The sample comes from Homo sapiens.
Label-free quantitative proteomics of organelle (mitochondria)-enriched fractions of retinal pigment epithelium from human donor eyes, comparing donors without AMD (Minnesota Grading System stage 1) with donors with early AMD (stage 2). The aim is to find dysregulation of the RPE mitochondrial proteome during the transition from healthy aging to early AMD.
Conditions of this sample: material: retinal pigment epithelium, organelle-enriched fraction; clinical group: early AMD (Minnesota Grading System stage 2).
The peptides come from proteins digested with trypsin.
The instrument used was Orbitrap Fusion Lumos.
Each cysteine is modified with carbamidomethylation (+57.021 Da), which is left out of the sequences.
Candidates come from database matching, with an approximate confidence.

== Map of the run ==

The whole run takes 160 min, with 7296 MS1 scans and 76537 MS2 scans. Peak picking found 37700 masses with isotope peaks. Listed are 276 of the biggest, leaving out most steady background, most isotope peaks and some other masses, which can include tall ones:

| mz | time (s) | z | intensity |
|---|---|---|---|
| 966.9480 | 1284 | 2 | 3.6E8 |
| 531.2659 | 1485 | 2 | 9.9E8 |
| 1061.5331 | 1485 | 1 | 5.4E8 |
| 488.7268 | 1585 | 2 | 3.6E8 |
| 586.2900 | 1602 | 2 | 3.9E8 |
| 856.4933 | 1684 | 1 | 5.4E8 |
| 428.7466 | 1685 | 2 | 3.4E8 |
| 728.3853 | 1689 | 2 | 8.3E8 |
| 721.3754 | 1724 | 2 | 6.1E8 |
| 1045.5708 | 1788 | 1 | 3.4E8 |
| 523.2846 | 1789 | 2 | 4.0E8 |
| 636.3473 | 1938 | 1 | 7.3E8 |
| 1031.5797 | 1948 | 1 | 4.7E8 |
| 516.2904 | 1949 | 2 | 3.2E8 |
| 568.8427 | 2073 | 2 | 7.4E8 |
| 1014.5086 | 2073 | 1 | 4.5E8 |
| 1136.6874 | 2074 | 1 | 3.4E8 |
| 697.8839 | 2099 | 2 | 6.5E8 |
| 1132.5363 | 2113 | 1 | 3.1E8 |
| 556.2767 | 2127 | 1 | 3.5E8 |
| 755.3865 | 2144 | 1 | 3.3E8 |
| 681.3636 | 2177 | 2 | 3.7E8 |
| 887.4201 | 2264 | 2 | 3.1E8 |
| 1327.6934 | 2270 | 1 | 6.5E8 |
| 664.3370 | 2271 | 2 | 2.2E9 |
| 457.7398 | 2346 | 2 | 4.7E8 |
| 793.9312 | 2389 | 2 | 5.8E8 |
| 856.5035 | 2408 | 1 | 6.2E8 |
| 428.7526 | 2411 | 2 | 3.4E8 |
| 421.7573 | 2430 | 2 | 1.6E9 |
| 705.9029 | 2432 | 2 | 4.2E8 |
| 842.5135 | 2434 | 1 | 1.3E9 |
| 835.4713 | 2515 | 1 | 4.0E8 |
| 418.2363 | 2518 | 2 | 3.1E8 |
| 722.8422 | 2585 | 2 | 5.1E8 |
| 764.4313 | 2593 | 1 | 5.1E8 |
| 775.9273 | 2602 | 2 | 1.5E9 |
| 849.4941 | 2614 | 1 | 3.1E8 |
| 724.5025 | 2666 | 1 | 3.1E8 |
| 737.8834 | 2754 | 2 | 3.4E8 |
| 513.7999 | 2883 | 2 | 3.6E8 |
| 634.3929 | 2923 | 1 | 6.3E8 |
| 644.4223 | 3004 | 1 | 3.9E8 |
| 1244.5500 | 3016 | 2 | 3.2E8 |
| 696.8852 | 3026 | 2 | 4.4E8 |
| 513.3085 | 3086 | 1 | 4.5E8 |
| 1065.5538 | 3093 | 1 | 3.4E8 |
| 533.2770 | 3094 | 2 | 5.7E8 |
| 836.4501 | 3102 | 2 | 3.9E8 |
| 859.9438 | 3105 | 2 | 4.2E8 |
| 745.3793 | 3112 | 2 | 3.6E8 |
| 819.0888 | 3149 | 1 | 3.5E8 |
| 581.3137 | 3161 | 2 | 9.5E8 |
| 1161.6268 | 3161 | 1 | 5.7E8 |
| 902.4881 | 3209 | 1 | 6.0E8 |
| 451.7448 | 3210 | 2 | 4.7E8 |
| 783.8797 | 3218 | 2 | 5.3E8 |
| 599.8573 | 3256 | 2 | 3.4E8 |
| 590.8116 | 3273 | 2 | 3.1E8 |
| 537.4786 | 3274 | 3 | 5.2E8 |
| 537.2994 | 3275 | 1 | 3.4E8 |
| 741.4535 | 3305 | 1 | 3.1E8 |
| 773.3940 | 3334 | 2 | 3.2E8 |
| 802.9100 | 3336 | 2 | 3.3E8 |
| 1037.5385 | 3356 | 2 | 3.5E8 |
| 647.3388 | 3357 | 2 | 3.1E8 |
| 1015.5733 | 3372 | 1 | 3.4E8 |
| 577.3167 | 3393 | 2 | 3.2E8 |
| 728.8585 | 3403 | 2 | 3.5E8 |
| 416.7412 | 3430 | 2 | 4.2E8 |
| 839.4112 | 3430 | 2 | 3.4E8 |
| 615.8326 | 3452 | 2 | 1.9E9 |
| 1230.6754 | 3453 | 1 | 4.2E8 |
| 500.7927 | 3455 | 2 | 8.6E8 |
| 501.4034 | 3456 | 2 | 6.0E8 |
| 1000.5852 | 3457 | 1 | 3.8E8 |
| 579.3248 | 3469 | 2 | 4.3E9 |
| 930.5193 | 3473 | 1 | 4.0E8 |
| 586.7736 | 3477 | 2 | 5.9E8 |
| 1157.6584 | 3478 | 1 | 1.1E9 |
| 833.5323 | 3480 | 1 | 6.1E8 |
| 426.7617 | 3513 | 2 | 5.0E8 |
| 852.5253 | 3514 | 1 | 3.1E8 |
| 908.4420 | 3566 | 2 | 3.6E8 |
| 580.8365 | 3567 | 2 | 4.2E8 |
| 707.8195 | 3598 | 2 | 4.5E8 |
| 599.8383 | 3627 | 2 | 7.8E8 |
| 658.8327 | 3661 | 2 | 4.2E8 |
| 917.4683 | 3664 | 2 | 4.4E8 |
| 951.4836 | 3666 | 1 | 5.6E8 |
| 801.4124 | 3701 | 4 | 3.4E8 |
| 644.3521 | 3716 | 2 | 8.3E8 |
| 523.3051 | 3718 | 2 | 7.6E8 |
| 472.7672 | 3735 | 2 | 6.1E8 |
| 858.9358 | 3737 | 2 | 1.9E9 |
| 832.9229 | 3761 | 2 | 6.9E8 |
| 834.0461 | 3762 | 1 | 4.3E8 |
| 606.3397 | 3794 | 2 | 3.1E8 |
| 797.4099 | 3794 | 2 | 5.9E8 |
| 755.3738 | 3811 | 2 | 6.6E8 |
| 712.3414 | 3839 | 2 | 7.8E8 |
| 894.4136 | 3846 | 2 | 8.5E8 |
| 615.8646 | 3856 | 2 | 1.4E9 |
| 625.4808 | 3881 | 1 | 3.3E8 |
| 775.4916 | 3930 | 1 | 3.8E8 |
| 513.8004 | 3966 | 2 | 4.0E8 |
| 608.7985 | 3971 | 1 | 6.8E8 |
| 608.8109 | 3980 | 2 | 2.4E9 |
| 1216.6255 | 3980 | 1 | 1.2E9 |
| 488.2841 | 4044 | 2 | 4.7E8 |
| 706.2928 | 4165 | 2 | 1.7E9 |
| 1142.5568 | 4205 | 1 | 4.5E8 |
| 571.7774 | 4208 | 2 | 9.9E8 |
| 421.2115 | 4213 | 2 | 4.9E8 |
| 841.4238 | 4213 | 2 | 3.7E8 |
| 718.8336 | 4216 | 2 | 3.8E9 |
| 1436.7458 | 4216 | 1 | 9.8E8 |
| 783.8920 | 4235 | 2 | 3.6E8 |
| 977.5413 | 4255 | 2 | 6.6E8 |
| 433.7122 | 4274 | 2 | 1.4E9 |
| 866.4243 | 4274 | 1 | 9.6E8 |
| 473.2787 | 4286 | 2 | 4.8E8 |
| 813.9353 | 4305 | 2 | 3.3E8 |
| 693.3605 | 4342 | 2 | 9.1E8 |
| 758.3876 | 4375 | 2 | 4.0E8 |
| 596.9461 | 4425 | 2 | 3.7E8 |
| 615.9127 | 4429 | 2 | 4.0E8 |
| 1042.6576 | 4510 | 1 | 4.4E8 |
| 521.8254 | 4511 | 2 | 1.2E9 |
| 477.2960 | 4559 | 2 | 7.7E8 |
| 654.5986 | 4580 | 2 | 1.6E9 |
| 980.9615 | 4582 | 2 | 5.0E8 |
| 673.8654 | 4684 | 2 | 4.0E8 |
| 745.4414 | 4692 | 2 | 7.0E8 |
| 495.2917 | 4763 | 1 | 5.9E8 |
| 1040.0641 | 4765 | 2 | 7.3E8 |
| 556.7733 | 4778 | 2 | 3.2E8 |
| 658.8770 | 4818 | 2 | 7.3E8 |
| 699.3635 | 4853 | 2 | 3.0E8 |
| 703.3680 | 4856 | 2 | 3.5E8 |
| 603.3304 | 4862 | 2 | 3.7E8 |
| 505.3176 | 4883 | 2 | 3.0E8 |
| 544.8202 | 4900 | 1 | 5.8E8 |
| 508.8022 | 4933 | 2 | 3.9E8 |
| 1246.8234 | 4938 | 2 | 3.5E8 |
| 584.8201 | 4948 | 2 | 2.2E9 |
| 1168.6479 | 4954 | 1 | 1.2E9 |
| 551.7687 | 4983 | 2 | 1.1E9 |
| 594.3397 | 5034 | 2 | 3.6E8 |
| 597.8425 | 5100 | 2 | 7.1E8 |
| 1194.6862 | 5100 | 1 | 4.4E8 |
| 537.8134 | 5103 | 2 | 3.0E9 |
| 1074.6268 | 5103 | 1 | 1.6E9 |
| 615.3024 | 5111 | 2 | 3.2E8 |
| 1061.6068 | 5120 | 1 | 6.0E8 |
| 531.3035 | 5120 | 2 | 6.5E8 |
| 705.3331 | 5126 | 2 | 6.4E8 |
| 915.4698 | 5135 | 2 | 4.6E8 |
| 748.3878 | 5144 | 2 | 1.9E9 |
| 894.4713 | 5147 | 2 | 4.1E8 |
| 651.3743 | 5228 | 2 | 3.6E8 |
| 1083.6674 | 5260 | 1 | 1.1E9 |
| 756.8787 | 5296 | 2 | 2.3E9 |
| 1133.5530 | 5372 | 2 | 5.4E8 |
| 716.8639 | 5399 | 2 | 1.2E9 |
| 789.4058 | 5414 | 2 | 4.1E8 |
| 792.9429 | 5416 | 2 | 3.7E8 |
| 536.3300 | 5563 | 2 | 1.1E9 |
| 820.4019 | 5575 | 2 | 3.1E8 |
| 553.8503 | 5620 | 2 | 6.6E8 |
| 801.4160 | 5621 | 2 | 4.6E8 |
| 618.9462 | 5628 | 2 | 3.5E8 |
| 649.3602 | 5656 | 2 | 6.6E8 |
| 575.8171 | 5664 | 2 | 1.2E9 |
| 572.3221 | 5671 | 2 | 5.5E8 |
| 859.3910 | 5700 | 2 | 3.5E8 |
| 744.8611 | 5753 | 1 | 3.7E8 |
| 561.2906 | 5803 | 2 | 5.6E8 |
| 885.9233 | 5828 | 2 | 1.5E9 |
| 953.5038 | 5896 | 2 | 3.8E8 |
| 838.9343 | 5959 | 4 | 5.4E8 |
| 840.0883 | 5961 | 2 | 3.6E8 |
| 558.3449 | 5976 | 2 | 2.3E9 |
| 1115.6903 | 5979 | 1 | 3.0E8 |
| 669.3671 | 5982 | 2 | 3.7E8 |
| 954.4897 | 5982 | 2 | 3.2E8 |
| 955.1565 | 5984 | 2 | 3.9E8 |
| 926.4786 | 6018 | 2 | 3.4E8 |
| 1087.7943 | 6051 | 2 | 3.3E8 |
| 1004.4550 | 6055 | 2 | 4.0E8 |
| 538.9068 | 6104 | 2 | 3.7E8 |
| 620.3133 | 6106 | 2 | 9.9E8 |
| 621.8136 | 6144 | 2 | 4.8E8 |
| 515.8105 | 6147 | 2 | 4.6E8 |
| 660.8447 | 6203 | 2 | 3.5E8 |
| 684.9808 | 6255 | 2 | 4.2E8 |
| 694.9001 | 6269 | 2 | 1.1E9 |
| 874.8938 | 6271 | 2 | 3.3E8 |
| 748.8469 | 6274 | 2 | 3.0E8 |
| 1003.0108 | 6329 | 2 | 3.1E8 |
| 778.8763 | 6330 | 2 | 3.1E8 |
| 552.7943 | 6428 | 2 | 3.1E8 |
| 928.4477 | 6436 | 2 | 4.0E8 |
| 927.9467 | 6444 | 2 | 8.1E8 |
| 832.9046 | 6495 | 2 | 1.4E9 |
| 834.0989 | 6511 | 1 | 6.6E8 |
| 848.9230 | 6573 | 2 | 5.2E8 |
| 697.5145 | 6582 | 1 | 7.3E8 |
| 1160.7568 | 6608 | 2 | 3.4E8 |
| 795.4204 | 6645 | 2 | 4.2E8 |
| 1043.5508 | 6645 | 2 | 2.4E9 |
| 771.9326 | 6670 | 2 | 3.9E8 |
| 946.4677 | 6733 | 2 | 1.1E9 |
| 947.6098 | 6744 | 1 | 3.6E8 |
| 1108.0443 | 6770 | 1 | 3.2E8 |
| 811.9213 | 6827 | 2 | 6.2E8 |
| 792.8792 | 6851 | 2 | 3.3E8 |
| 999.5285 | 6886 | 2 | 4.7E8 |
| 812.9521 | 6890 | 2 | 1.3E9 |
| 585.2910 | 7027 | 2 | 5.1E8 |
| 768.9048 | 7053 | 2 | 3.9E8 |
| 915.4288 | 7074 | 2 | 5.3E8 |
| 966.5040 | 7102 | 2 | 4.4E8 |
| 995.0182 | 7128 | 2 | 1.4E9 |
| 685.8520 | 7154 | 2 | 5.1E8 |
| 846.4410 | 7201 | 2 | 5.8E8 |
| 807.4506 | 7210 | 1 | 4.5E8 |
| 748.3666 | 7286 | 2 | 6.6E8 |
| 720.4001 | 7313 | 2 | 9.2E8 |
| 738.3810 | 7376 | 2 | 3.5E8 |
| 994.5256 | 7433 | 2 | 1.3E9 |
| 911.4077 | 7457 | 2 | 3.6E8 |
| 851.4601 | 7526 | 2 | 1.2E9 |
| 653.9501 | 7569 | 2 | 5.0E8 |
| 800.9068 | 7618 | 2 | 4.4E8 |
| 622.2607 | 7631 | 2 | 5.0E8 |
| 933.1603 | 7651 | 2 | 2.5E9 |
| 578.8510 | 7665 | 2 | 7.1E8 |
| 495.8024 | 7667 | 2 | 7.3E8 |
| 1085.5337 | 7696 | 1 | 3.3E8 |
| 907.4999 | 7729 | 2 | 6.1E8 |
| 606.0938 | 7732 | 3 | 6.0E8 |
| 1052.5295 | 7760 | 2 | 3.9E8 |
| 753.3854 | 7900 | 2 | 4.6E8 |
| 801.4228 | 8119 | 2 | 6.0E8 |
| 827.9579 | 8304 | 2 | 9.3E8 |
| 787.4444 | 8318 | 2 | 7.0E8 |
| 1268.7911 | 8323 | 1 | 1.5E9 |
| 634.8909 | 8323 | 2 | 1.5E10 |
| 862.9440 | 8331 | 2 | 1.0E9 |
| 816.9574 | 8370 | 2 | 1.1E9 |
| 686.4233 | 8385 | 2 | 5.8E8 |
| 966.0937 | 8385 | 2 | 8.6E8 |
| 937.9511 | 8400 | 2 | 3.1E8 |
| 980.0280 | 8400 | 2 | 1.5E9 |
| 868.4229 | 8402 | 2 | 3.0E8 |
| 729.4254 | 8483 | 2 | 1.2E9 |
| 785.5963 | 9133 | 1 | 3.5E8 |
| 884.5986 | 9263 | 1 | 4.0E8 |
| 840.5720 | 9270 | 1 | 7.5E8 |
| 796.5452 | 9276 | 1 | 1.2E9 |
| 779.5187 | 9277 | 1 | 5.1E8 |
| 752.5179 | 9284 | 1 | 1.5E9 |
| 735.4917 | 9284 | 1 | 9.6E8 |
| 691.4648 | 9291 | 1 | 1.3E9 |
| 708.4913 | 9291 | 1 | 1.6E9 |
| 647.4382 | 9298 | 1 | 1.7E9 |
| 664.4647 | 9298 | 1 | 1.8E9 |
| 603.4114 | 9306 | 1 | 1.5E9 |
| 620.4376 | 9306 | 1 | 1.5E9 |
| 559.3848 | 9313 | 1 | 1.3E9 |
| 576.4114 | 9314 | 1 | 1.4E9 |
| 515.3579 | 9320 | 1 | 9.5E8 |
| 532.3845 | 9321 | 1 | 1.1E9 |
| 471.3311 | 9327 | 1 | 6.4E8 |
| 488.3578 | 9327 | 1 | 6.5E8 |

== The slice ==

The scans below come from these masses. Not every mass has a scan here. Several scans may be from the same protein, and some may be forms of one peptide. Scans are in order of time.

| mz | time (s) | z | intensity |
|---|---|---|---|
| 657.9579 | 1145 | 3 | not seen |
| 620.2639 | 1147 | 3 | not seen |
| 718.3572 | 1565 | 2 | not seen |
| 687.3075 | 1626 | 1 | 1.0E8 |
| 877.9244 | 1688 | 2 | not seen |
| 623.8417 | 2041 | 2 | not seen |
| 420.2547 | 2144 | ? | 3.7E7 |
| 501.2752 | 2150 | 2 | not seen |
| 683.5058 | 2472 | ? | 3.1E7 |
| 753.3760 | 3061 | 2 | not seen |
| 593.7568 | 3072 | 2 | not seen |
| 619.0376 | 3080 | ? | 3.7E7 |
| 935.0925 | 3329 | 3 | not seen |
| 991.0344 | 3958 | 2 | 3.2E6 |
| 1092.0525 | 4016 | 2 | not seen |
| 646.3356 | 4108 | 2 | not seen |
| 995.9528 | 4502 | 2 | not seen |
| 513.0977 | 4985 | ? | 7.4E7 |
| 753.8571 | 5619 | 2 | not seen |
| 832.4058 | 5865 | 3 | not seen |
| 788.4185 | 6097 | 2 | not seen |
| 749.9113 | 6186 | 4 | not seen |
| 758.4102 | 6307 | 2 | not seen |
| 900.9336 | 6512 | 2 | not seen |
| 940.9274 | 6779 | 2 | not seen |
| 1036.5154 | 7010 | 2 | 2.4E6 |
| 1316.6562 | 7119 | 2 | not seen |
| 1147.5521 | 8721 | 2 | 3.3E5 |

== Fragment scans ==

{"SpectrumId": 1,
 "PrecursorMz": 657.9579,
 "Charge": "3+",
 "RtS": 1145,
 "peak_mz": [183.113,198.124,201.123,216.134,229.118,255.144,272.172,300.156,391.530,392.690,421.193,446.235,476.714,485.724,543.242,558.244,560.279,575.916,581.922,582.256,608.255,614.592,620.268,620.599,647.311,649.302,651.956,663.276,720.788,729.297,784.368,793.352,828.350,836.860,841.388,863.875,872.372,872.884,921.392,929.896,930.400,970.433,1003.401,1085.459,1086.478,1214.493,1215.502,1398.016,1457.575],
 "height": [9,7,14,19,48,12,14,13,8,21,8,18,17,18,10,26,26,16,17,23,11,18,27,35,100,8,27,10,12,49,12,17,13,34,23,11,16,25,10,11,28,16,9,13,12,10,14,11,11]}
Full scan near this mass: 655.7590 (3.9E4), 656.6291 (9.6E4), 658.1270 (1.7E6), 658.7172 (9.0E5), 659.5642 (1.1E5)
Candidate: IDASKNEEDEGHSNSSPR
Certainty: 99%
Protein: Heterogeneous nuclear ribonucleoprotein D0 (HNRNPD, Q14103)
Peak labels: internal SK-H2O 198.124; a2+ 201.123; internal SK 216.134; b2+ 229.118; y2-NH3+ 255.144; y2+ 272.172; b3+ 300.156; y7++ 392.690; y8++ 421.193; y4+ 446.235; y9-H2O++ 476.714; y9++ 485.724; y10++ 543.242; y15+++ 558.244; y5+ 560.279; y16+++ 581.922; y16+++ isotope 582.256; y17+++ 620.268; y17+++ isotope 620.599; y6+ 647.311; precursor-H2O+++ 651.956; b12++ 663.276; y13-NH3++ 720.788; y13++ 729.297; y7+ 784.368; y14++ 793.352; y15-NH3++ 828.350; y15++ 836.860; y8+ 841.388; y16-NH3++ 863.875; y16++ 872.372; y17-NH3++ 921.392; y17++ 929.896; y9+ 970.433; y10+ 1085.459; y11+ 1214.493; y11+ isotope 1215.502; y13+ 1457.575

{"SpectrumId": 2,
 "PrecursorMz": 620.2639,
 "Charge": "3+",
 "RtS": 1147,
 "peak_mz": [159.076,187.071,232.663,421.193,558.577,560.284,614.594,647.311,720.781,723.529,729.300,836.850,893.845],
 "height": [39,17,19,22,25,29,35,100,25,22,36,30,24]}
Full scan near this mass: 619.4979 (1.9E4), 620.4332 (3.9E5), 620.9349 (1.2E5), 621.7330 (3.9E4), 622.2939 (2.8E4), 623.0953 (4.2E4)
Relative to scan 1, this peptide measures about 113.08 Da lighter. Recurring here: scan 1's y5+, y6+, y8++, y13++ and y15++. Shifted by that mass: that scan's b3+ to 187.071 (b2+ here).
Candidate: DASKNEEDEGHSNSSPR
Certainty: 90%
Protein: Heterogeneous nuclear ribonucleoprotein D0 (HNRNPD, Q14103)
Peak labels: a2+ 159.076; b2+ 187.071; y8++ 421.193; y5+ 560.284; precursor-NH3+++ 614.594; y6+ 647.311; y13-NH3++ 720.781; y13++ 729.300; y15++ 836.850

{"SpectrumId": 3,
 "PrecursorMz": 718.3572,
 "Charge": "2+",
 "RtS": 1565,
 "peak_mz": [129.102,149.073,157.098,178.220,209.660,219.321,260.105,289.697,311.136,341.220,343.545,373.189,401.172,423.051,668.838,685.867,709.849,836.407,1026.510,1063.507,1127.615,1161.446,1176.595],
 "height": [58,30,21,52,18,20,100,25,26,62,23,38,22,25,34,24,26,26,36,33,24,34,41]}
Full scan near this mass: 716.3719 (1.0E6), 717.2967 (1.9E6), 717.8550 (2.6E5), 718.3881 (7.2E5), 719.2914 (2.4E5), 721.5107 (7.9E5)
Candidate: MQLVQESEEKKS
Certainty: 90%
Protein: Protein PIGBOS1 (PIGBOS1, A0A0B4J2F0)
Peak labels: b2+ 260.105; internal QLV 341.220; b3+ 373.189; precursor-NH3++ 709.849; y7+ 836.407; y9+ 1063.507; y10+ 1176.595

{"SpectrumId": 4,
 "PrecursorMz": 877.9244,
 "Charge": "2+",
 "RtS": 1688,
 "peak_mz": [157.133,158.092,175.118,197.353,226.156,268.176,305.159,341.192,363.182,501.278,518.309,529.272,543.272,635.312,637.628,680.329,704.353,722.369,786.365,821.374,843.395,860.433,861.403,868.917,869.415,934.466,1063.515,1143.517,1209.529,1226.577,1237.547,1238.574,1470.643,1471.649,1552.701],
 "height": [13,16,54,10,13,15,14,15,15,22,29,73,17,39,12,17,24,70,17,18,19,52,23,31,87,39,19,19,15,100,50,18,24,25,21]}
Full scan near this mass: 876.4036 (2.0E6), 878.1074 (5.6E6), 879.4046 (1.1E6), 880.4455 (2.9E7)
Candidate: KREDYESQSNPVFR
Certainty: 90%
Protein: Chloride channel CLIC-like protein 1 (CLCC1, Q96S66)
Peak labels: y1-NH3+ 158.092; y1+ 175.118; b2-NH3+ 268.176; y2-NH3+ 305.159; y4-NH3+ 501.278; y4+ 518.309; b4+ 529.272; b6+ 821.374; precursor-H2O++ 868.917; precursor-NH3++ 869.415; y8+ 934.466; y9+ 1063.515; y10+ 1226.577; b10+ 1237.547; y12+ 1470.643; y12+ isotope 1471.649
Apparently also in the isolation window: ALLNNSHYYHMAHGK [z=2] - y3+ 341.192; y5+ 543.272; y6+ 680.329; y7+ 843.395; y9+ 1143.517; b13+ 1552.701

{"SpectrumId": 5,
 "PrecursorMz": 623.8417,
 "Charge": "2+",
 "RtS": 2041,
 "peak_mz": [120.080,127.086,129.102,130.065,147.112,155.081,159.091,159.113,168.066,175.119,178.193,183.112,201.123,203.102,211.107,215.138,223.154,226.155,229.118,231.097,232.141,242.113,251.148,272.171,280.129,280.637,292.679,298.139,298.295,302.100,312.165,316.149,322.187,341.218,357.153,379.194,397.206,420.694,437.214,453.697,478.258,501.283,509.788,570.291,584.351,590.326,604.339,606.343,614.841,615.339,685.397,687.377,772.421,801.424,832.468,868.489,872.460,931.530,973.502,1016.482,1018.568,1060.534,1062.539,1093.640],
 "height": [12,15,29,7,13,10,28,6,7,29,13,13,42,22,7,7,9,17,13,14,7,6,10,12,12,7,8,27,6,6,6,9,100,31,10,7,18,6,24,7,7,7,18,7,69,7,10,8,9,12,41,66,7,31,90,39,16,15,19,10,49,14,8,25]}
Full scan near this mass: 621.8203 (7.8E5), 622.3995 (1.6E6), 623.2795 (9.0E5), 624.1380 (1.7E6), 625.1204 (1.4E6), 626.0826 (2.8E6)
Candidate: EVSVFTPSKPR
Certainty: 99%
Protein: Membrane-associated phosphatidylinositol transfer protein 2 (PITPNM2, Q9BZ72)
Peak labels: immonium F 120.080; y1+ 175.119; a2+ 201.123; b2-H2O+ 211.107; internal KP 226.155; b2+ 229.118; y2+ 272.171; y5++ 292.679; b3-H2O+ 298.139; b3+ 316.149; b4-H2O+ 397.206; y9++ 509.788; y5+ 584.351; precursor-H2O++ 614.841; precursor-H2O++ isotope 615.339; y6+ 685.397; y7+ 832.468; y8+ 931.530; y9+ 1018.568

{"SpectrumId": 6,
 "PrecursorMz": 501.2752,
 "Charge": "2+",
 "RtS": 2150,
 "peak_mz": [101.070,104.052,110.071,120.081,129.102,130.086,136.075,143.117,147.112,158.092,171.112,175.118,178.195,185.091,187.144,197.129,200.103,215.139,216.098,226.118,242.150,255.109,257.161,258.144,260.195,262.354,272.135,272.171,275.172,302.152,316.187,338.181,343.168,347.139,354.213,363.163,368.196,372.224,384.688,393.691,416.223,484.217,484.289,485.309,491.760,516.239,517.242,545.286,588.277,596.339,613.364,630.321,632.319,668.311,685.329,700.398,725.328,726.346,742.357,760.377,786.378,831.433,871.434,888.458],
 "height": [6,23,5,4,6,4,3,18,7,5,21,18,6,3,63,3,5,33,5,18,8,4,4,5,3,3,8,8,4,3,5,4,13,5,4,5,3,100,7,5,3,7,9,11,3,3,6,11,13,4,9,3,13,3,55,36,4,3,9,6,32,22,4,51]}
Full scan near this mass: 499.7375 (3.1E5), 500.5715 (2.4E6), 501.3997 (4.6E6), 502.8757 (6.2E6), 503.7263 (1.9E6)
Candidate: LGMSQIPQK
Certainty: 99%
Protein: Utrophin (UTRN, P46939)
Peak labels: immonium Q 101.070; immonium M 104.052; y1-H2O+ 129.102; y1-NH3+ 130.086; a2+ 143.117; y1+ 147.112; b2+ 171.112; internal SQ 216.098; internal PQ 226.118; internal QI 242.150; y2-H2O+ 257.161; y2-NH3+ 258.144; y2+ 275.172; b3+ 302.152; internal MSQ 347.139; y3-H2O+ 354.213; y3+ 372.224; y7++ 416.223; y4+ 485.309; b5+ 517.242; y5-NH3+ 596.339; y5+ 613.364; b6+ 630.321; y6+ 700.398; y7+ 831.433; y8-NH3+ 871.434; y8+ 888.458
Apparently also in the isolation window: TLTPSYYR [z=2] - y1+ 175.118; b2+ 215.139; b3+ 316.187; y2+ 338.181; y4+ 588.277; y5+ 685.329; y6+ 786.378

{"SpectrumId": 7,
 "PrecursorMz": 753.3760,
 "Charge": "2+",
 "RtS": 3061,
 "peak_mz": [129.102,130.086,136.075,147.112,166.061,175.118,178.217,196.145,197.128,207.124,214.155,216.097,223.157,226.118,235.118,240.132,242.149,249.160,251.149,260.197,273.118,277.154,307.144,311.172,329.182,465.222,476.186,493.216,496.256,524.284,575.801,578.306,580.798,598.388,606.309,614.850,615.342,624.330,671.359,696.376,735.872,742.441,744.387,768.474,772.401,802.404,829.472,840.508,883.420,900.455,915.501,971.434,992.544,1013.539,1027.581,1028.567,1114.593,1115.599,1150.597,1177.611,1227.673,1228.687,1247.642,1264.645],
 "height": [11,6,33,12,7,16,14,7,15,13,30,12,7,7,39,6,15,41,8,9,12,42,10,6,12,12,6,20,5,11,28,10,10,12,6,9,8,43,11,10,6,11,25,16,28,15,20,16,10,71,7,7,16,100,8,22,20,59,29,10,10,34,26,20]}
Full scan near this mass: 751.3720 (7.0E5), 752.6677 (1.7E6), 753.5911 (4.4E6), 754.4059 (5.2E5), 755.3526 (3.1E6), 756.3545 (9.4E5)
Candidate: GSNPHLQTFTFTR
Certainty: 99%
Protein: Extended synaptotagmin-1 (ESYT1, Q9BSJ8)
Peak labels: y1+ 175.118; a5+ 465.222; b5-NH3+ 476.186; b5+ 493.216; y4+ 524.284; y9++ 575.801; a6+ 578.306; b6+ 606.309; y10++ 624.330; y5+ 671.359; precursor-H2O++ 744.387; y6+ 772.401; y7-NH3+ 883.420; y7+ 900.455; y8+ 1013.539; y9+ 1150.597; y10+ 1247.642
Apparently also in the isolation window: QISGQYSGSPQLLK [z=2] - y1+ 147.112; b2+ 242.149; y2+ 260.197; b3+ 329.182; y5+ 598.388; y7+ 742.441; y8+ 829.472; y9+ 992.544; y12+ 1264.645

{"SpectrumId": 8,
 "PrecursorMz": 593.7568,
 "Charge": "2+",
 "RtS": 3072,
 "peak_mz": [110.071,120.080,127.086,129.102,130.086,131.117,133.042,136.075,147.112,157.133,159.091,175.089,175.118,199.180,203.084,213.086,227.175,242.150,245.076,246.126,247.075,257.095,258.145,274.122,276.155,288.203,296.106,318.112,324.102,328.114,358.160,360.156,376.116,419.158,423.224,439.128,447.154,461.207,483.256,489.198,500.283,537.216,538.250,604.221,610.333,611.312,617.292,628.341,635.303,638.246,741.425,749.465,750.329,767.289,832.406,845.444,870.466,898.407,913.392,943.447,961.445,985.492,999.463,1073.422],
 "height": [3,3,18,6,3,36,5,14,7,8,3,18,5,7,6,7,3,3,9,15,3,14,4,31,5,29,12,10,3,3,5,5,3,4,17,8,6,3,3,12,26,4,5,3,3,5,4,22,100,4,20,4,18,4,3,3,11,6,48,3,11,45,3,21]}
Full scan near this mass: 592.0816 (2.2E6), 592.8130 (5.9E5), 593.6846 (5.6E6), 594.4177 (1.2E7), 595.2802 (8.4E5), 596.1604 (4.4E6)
Candidate: LCYDPDFEK
Certainty: 99%
Protein: Glutathione S-transferase Mu 2 (GSTM2, P28161) (or a close relative)
Peak labels: immonium F 120.080; y1-H2O+ 129.102; y1-NH3+ 130.086; immonium C(cam) 133.042; immonium Y 136.075; y1+ 147.112; internal DP 213.086; a2+ 246.126; y2-H2O+ 258.145; b2+ 274.122; y2+ 276.155; internal CY-CO 296.106; internal CY 324.102; internal DPD 328.114; internal PDF 360.156; y3+ 423.224; internal CYD 439.128; internal PDFE 489.198; y8++ 537.216; y4+ 538.250; y5-H2O+ 617.292; y5+ 635.303; y6+ 750.329; y7+ 913.392; y8+ 1073.422

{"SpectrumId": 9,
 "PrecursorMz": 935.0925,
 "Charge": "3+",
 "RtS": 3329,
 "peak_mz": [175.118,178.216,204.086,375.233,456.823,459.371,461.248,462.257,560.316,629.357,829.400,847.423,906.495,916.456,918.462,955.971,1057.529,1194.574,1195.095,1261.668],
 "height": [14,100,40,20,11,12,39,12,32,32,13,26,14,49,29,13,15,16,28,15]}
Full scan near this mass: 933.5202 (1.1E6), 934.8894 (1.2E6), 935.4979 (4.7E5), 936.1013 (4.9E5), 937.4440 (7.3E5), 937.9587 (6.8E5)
Candidate: no confident match

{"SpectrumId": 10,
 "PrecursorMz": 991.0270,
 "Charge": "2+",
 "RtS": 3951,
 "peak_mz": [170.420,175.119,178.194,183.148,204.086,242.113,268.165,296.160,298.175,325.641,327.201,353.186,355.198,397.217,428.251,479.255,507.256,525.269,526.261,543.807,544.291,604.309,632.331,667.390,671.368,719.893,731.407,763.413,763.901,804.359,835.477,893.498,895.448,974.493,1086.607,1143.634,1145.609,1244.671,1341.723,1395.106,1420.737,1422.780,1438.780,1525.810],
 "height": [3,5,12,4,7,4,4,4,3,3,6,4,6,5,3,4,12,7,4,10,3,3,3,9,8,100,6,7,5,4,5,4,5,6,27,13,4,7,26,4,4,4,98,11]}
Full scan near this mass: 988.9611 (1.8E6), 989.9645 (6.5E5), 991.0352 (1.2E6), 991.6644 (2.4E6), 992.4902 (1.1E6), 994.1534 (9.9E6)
Candidate: TSGPLSPPTGPPGPAPAGPAVR
Certainty: 90%
Protein: Tuberin (TSC2, P49815)
Peak labels: y1+ 175.119; internal SGP 242.113; internal GPL 268.165; internal PPT 296.160; internal PLS 298.175; internal SGPL 355.198; internal PTGPPG 507.256; b6-H2O+ 525.269; y12++ 543.807; y7+ 667.390; y15++ 671.368; y16++ 719.893; y17++ 763.413; y9+ 835.477; b10+ 895.448; b11-H2O+ 974.493; y12+ 1086.607; y13+ 1143.634; y14+ 1244.671; y15+ 1341.723; y16+ 1438.780; y17+ 1525.810

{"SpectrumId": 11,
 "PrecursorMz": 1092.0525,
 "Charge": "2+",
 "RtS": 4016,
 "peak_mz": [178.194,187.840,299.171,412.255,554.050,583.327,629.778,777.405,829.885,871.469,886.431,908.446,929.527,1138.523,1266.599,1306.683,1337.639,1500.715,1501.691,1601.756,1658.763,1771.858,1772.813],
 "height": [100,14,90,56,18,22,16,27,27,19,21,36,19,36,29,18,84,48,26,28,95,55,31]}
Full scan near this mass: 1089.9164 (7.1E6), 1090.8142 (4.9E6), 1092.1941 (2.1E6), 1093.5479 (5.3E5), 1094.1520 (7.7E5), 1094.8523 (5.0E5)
Candidate: GLQIIGTYAQTEMGHGTHLR
Certainty: 99%
Protein: Peroxisomal acyl-coenzyme A oxidase 1 (ACOX1, Q15067)
Peak labels: b3+ 299.171; b4+ 412.255; y5+ 583.327; y7+ 777.405; y15++ 829.885; y16++ 886.431; y8+ 908.446; y10+ 1138.523; y11+ 1266.599; y12+ 1337.639; y13+ 1500.715; y14+ 1601.756; y15+ 1658.763; y16+ 1771.858

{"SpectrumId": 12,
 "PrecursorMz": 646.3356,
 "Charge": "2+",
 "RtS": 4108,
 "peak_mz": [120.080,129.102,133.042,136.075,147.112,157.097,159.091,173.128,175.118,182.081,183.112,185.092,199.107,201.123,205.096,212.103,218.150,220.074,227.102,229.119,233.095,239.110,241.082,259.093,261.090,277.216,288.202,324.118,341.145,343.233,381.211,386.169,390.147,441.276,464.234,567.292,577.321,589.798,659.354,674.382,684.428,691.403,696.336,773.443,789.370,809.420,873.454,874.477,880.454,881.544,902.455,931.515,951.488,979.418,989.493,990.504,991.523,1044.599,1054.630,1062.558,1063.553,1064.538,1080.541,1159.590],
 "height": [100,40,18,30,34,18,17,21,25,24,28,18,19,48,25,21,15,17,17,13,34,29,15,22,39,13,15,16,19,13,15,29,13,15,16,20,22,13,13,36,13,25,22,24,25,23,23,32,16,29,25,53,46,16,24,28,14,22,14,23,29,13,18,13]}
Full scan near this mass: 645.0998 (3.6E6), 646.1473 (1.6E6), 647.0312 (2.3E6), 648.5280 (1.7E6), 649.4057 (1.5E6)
Candidate: CSLGTVTLEVGR
Certainty: 90%
Protein: Multiple PDZ domain protein (MPDZ, O75970)
Peak labels: a1+ 133.042; y1+ 175.118; a2+ 220.074; y6+ 674.382; y7+ 773.443; y9+ 931.515; y10+ 1044.599
Apparently also in the isolation window: NPEAAIEWYAK [z=2] - y1+ 147.112; b2+ 212.103; y2+ 218.150; b3+ 341.145; y3+ 381.211; y4+ 567.292; y5+ 696.336; y6+ 809.420; y7+ 880.454; y8+ 951.488

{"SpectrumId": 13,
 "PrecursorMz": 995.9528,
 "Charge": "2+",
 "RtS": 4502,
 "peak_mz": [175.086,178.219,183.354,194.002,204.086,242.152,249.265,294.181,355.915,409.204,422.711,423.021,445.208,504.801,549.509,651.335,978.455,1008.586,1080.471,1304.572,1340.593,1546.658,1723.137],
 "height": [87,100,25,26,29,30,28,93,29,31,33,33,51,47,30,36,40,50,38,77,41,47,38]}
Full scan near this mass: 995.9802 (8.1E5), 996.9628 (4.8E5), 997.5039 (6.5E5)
Candidate: unassigned

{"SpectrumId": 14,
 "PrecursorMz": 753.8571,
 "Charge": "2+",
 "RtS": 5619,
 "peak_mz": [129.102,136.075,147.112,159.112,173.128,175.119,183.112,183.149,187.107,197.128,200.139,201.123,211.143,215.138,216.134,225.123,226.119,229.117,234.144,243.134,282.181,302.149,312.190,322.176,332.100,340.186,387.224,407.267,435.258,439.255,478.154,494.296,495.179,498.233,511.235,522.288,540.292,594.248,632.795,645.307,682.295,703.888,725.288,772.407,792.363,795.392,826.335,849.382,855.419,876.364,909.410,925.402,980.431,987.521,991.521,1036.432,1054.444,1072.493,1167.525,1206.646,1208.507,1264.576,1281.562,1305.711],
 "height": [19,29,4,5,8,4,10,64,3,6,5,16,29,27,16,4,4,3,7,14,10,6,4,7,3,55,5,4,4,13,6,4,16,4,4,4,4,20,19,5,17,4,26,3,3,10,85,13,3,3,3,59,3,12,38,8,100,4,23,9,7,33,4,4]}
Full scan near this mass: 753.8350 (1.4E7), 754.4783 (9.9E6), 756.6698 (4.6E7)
Candidate: ELPIEVTMVCCR
Certainty: 99%
Protein: Multiple PDZ domain protein (MPDZ, O75970)
Peak labels: internal VT-CO 173.128; y1+ 175.119; internal VT-H2O 183.112; internal LP-CO 183.149; internal VT 201.123; internal LP 211.143; a2+ 215.138; b2-H2O+ 225.123; internal EV 229.117; b2+ 243.134; a3+ 312.190; b3-H2O+ 322.176; b3+ 340.186; b4-H2O+ 435.258; internal PIEV 439.255; y3-NH3+ 478.154; y3+ 495.179; y4+ 594.248; y10++ 632.795; y5+ 725.288; y6+ 826.335; y7+ 925.402; y8-H2O+ 1036.432; y8+ 1054.444; y9+ 1167.525; y10+ 1264.576

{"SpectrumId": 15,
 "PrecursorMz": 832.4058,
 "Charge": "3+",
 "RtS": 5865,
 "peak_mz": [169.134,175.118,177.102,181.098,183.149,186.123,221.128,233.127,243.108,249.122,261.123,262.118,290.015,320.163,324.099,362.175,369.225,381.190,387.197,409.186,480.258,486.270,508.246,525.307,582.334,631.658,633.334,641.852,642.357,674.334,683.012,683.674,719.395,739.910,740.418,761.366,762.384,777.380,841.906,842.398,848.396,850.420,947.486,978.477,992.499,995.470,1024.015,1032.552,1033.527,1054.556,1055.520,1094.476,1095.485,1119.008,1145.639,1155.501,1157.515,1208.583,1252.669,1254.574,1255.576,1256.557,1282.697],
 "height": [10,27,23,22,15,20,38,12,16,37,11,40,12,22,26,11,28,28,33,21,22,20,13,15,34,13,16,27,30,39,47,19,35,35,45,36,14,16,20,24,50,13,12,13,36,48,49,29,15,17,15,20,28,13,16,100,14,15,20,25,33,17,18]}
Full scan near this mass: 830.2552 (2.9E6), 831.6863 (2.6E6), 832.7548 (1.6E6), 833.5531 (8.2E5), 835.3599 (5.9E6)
Candidate: TFAEPGPISNNDFLCIHGGVPPR
Certainty: 99%
Protein: Ubiquitin carboxyl-terminal hydrolase 33 (USP33, Q8TEY7)
Peak labels: y1+ 175.118; a2+ 221.128; b2+ 249.122; b3+ 320.163; y3+ 369.225; y5+ 525.307; y6+ 582.334; y7+ 719.395; y15++ 841.906; y9+ 992.499; y19++ 1024.015; y11+ 1252.669
Apparently also in the isolation window: GFGFVCFSSPEEATK [z=2] - b3+ 262.118; b4+ 409.186; y6+ 674.334; y7+ 761.366; y8+ 848.396; y9+ 995.470; y10+ 1155.501; y11+ 1254.574

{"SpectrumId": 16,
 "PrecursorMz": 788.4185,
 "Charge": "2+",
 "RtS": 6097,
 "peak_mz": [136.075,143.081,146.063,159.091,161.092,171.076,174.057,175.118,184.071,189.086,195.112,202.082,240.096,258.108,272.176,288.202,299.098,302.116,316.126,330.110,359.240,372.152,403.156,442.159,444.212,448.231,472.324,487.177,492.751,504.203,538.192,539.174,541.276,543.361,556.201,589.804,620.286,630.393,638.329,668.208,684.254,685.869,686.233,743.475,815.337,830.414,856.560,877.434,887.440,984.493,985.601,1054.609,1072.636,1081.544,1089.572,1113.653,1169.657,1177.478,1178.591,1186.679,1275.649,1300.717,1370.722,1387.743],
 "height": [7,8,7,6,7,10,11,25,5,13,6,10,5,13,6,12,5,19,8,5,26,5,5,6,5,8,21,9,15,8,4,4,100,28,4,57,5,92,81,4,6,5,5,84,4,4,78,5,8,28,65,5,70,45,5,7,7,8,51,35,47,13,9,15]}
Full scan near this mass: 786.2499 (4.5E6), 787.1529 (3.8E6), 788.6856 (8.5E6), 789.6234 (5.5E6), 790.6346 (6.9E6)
Candidate: STSNNSELLSALALR
Certainty: 99%
Protein: Transmembrane protein 143 (TMEM143, Q96AN5)
Peak labels: a2+ 161.092; b2-H2O+ 171.076; y1+ 175.118; internal SN-H2O 184.071; b2+ 189.086; internal SN 202.082; b3-H2O+ 258.108; y2+ 288.202; internal SNN 316.126; y3+ 359.240; b4-H2O+ 372.152; internal SNNS 403.156; y4+ 472.324; b5-NH3+ 487.177; b5+ 504.203; y5+ 543.361; y6+ 630.393; y13-NH3++ 685.869; y7+ 743.475; y8+ 856.560; y9+ 985.601; y10+ 1072.636; y11-NH3+ 1169.657; y11+ 1186.679; y12+ 1300.717; y13-NH3+ 1370.722; y13+ 1387.743

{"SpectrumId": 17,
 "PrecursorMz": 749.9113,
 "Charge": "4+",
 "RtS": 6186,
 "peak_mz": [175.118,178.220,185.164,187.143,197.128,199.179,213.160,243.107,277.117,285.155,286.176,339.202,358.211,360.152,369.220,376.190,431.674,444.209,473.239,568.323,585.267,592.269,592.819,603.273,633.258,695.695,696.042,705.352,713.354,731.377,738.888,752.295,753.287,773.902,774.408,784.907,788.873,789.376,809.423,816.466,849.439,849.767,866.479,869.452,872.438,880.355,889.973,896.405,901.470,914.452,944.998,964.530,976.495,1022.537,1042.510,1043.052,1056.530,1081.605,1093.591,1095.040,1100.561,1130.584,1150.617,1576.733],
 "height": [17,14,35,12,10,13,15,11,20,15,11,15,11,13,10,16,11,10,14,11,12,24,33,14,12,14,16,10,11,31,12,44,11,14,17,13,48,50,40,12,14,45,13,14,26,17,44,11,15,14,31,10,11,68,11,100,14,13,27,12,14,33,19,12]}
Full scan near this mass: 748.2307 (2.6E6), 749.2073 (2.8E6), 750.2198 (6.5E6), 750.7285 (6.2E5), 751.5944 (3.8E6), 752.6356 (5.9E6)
Candidate: VLGSVGGQLTPVSALAASTHKPWLEQPPR
Certainty: 90%
Protein: Tectonin beta-propeller repeat-containing protein 2 (TECPR2, O15040)
Peak labels: y1+ 175.118; a2+ 185.164; b2+ 213.160; internal GGQ 243.107; b4-H2O+ 339.202; y3+ 369.220; y19+++ 695.695; y13++ 773.902; y13++ isotope 774.408; y14++ 809.423; y16++ 901.470; y17++ 944.998; y8+ 1022.537; y19++ 1043.052; y20++ 1093.591; y9+ 1150.617

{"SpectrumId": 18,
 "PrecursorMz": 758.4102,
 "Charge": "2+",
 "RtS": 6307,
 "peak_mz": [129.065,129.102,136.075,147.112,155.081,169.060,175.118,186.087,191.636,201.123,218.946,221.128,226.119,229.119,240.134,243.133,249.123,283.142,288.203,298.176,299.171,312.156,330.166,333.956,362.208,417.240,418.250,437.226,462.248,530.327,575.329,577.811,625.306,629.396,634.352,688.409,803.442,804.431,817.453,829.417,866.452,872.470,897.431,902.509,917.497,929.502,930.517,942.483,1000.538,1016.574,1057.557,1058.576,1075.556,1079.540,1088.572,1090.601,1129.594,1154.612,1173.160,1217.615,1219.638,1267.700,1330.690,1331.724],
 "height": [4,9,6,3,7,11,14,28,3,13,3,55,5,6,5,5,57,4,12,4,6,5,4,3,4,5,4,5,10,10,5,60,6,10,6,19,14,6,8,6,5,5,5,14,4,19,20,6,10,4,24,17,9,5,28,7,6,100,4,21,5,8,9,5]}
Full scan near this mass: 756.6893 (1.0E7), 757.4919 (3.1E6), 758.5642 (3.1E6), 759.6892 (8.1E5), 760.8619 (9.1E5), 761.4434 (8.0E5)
Candidate: TFLPGAGNEVLELR
Certainty: 99%
Protein: DENN domain-containing protein 2B (DENND2B, P78524)
Peak labels: internal GA 129.065; internal PG 155.081; y1+ 175.118; internal GAG 186.087; internal EV-CO 201.123; a2+ 221.128; internal PGA 226.119; internal EV 229.119; internal LE 243.133; b2+ 249.123; y2+ 288.203; b3+ 362.208; y3+ 417.240; y4+ 530.327; y11++ 577.811; y5+ 629.396; y12++ 634.352; y8+ 929.502; y9+ 1000.538; y10+ 1057.557; y11+ 1154.612; y12+ 1267.700

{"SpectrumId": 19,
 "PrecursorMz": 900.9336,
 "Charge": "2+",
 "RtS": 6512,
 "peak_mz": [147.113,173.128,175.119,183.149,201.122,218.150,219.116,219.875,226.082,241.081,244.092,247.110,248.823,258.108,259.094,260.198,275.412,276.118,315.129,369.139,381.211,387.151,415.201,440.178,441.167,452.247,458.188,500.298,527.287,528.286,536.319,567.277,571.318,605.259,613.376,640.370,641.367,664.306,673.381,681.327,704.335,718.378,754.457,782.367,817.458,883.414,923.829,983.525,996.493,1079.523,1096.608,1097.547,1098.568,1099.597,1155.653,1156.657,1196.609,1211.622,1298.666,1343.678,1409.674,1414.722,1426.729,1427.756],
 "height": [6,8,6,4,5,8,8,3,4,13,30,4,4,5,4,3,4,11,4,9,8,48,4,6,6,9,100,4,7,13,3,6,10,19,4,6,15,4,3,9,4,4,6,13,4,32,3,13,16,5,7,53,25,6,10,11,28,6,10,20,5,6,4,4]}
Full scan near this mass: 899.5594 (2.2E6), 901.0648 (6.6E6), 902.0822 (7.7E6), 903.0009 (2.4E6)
Candidate: [Acetyl]-TDQAFVTLTTNDAYAK
Certainty: 99%
Protein: Glycogenin-1 (GYG1, P46976)
Peak labels: y1+ 147.113; y2-NH3+ 201.122; y2+ 218.150; b2-H2O+ 241.081; internal DQ 244.092; b2+ 259.094; internal DQA 315.129; b3-H2O+ 369.139; y3+ 381.211; b3+ 387.151; b4-H2O+ 440.178; b4-NH3+ 441.167; y4+ 452.247; b4+ 458.188; y5+ 567.277; b5+ 605.259; y6+ 681.327; b6+ 704.335; y7+ 782.367; y8+ 883.414; y9+ 996.493; y10-H2O+ 1079.523; y10+ 1097.547; y11+ 1196.609; y12+ 1343.678; y13+ 1414.722
Apparently also in the isolation window: M[Oxidation]VQQSDLGQYVTFLR [z=2] - y1+ 175.119; b2+ 247.110; y4+ 536.319; y8+ 983.525; y9+ 1096.608; y11+ 1298.666; y12+ 1426.729

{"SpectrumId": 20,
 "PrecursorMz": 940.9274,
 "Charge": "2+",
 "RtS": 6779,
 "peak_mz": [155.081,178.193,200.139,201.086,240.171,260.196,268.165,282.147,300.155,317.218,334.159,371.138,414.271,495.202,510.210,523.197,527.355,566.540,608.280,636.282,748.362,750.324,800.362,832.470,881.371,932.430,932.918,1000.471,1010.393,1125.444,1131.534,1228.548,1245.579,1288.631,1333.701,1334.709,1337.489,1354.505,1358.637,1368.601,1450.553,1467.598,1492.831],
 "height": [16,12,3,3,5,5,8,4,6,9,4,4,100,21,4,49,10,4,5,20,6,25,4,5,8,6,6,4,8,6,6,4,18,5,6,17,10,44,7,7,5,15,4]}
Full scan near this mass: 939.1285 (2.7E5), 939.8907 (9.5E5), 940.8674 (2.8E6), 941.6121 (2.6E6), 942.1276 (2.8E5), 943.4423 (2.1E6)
Candidate: no peptide assigned

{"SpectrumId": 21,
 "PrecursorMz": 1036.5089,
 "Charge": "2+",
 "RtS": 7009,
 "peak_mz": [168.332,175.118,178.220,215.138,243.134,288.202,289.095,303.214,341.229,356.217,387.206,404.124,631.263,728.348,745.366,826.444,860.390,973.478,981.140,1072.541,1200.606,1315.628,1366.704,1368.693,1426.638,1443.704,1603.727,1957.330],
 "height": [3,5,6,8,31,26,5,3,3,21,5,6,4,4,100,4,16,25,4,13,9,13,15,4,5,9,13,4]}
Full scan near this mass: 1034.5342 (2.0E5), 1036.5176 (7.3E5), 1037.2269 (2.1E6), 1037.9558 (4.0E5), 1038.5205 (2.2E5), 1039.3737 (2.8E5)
Candidate: IELLCQDQVLDPNMDLR
Certainty: 99%
Protein: WD repeat-containing protein 48 (WDR48, Q8TAF3)
Peak labels: y1+ 175.118; a2+ 215.138; b2+ 243.134; y2+ 288.202; internal CQ 289.095; b3+ 356.217; internal LLC 387.206; internal CQD 404.124; y6-NH3+ 728.348; y6+ 745.366; y7+ 860.390; y8+ 973.478; y9+ 1072.541; y10+ 1200.606; y11+ 1315.628; y12+ 1443.704; y13+ 1603.727

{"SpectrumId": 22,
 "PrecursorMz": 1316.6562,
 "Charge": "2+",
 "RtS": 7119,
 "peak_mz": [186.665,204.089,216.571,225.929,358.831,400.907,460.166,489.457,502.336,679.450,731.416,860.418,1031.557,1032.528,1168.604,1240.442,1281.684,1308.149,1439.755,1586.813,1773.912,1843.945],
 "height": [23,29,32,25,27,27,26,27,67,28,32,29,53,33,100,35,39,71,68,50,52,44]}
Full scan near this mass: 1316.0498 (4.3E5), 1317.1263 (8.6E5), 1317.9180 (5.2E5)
Candidate: SKDSATAQAWFSAIHSNVNDLLTR
Certainty: 90%
Protein: Beta-1-syntrophin (SNTB1, Q13884)
Peak labels: y4+ 502.336; y6+ 731.416; b9+ 860.418; y9+ 1031.557; y10+ 1168.604; y11+ 1281.684; precursor-NH3++ 1308.149; y13+ 1439.755; y14+ 1586.813; y16+ 1843.945

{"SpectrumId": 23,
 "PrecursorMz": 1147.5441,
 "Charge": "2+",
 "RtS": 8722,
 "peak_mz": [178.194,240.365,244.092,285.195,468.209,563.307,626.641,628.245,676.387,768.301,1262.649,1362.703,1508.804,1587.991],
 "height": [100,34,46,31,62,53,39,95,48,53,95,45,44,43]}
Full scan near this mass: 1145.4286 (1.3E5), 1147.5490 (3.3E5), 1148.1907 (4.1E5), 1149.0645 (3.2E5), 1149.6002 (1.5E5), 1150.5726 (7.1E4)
Candidate: [Gln->pyro-Glu]-QLDQCSAFVNEIETIESSLK
Certainty: 90%
Protein: Utrophin (UTRN, P46939)
Peak labels: internal DQ 244.092; b4+ 468.209; y5+ 563.307; b5+ 628.245; y6+ 676.387; b7-H2O+ 768.301; y11+ 1262.649; y13+ 1508.804

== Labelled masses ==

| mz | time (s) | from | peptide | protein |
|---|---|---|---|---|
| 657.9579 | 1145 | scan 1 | IDASKNEEDEGHSNSSPR | HNRNPD |
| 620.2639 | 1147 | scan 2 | DASKNEEDEGHSNSSPR | HNRNPD |
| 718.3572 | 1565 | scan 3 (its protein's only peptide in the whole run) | MQLVQESEEKKS | PIGBOS1 (rests on one peptide) |
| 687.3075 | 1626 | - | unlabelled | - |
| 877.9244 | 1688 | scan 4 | KREDYESQSNPVFR | CLCC1 |
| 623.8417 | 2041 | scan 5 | EVSVFTPSKPR | PITPNM2 |
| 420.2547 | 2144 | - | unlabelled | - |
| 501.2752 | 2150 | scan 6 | LGMSQIPQK | UTRN |
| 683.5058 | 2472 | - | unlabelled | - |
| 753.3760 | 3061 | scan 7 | GSNPHLQTFTFTR | ESYT1 |
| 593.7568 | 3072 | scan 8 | LCYDPDFEK | GSTM2 (or a close relative) |
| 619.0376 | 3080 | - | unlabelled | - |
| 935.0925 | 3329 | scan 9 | unlabelled | - |
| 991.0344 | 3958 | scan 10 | TSGPLSPPTGPPGPAPAGPAVR | TSC2 |
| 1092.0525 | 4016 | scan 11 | GLQIIGTYAQTEMGHGTHLR | ACOX1 |
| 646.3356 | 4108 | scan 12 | CSLGTVTLEVGR | MPDZ |
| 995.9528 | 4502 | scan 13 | unlabelled | - |
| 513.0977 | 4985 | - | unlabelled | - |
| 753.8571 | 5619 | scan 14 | ELPIEVTMVCCR | MPDZ |
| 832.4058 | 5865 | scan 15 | TFAEPGPISNNDFLCIHGGVPPR | USP33 |
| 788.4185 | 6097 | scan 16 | STSNNSELLSALALR | TMEM143 |
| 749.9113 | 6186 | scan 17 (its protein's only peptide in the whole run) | VLGSVGGQLTPVSALAASTHKPWLEQPPR | TECPR2 (rests on one peptide) |
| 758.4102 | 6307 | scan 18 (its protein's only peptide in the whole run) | TFLPGAGNEVLELR | DENND2B (rests on one peptide) |
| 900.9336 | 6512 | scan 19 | [Acetyl]-TDQAFVTLTTNDAYAK | GYG1 |
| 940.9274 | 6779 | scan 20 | unlabelled | - |
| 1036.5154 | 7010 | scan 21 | IELLCQDQVLDPNMDLR | WDR48 |
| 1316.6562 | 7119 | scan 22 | SKDSATAQAWFSAIHSNVNDLLTR | SNTB1 |
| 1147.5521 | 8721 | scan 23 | [Gln->pyro-Glu]-QLDQCSAFVNEIETIESSLK | UTRN |

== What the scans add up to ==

- Scans 1 and 2: 2 peptides of Heterogeneous nuclear ribonucleoprotein D0 (HNRNPD, Q14103). These scans cover residues 68-85 of its 355 residues.
- Scans 6 and 23: 2 peptides of Utrophin (UTRN, P46939). These scans cover residues 642-650 and 1055-1074 of its 3433 residues.
- Scans 12 and 14: 2 peptides of Multiple PDZ domain protein (MPDZ, O75970). These scans cover residues 621-632 and 1794-1805 of its 2070 residues.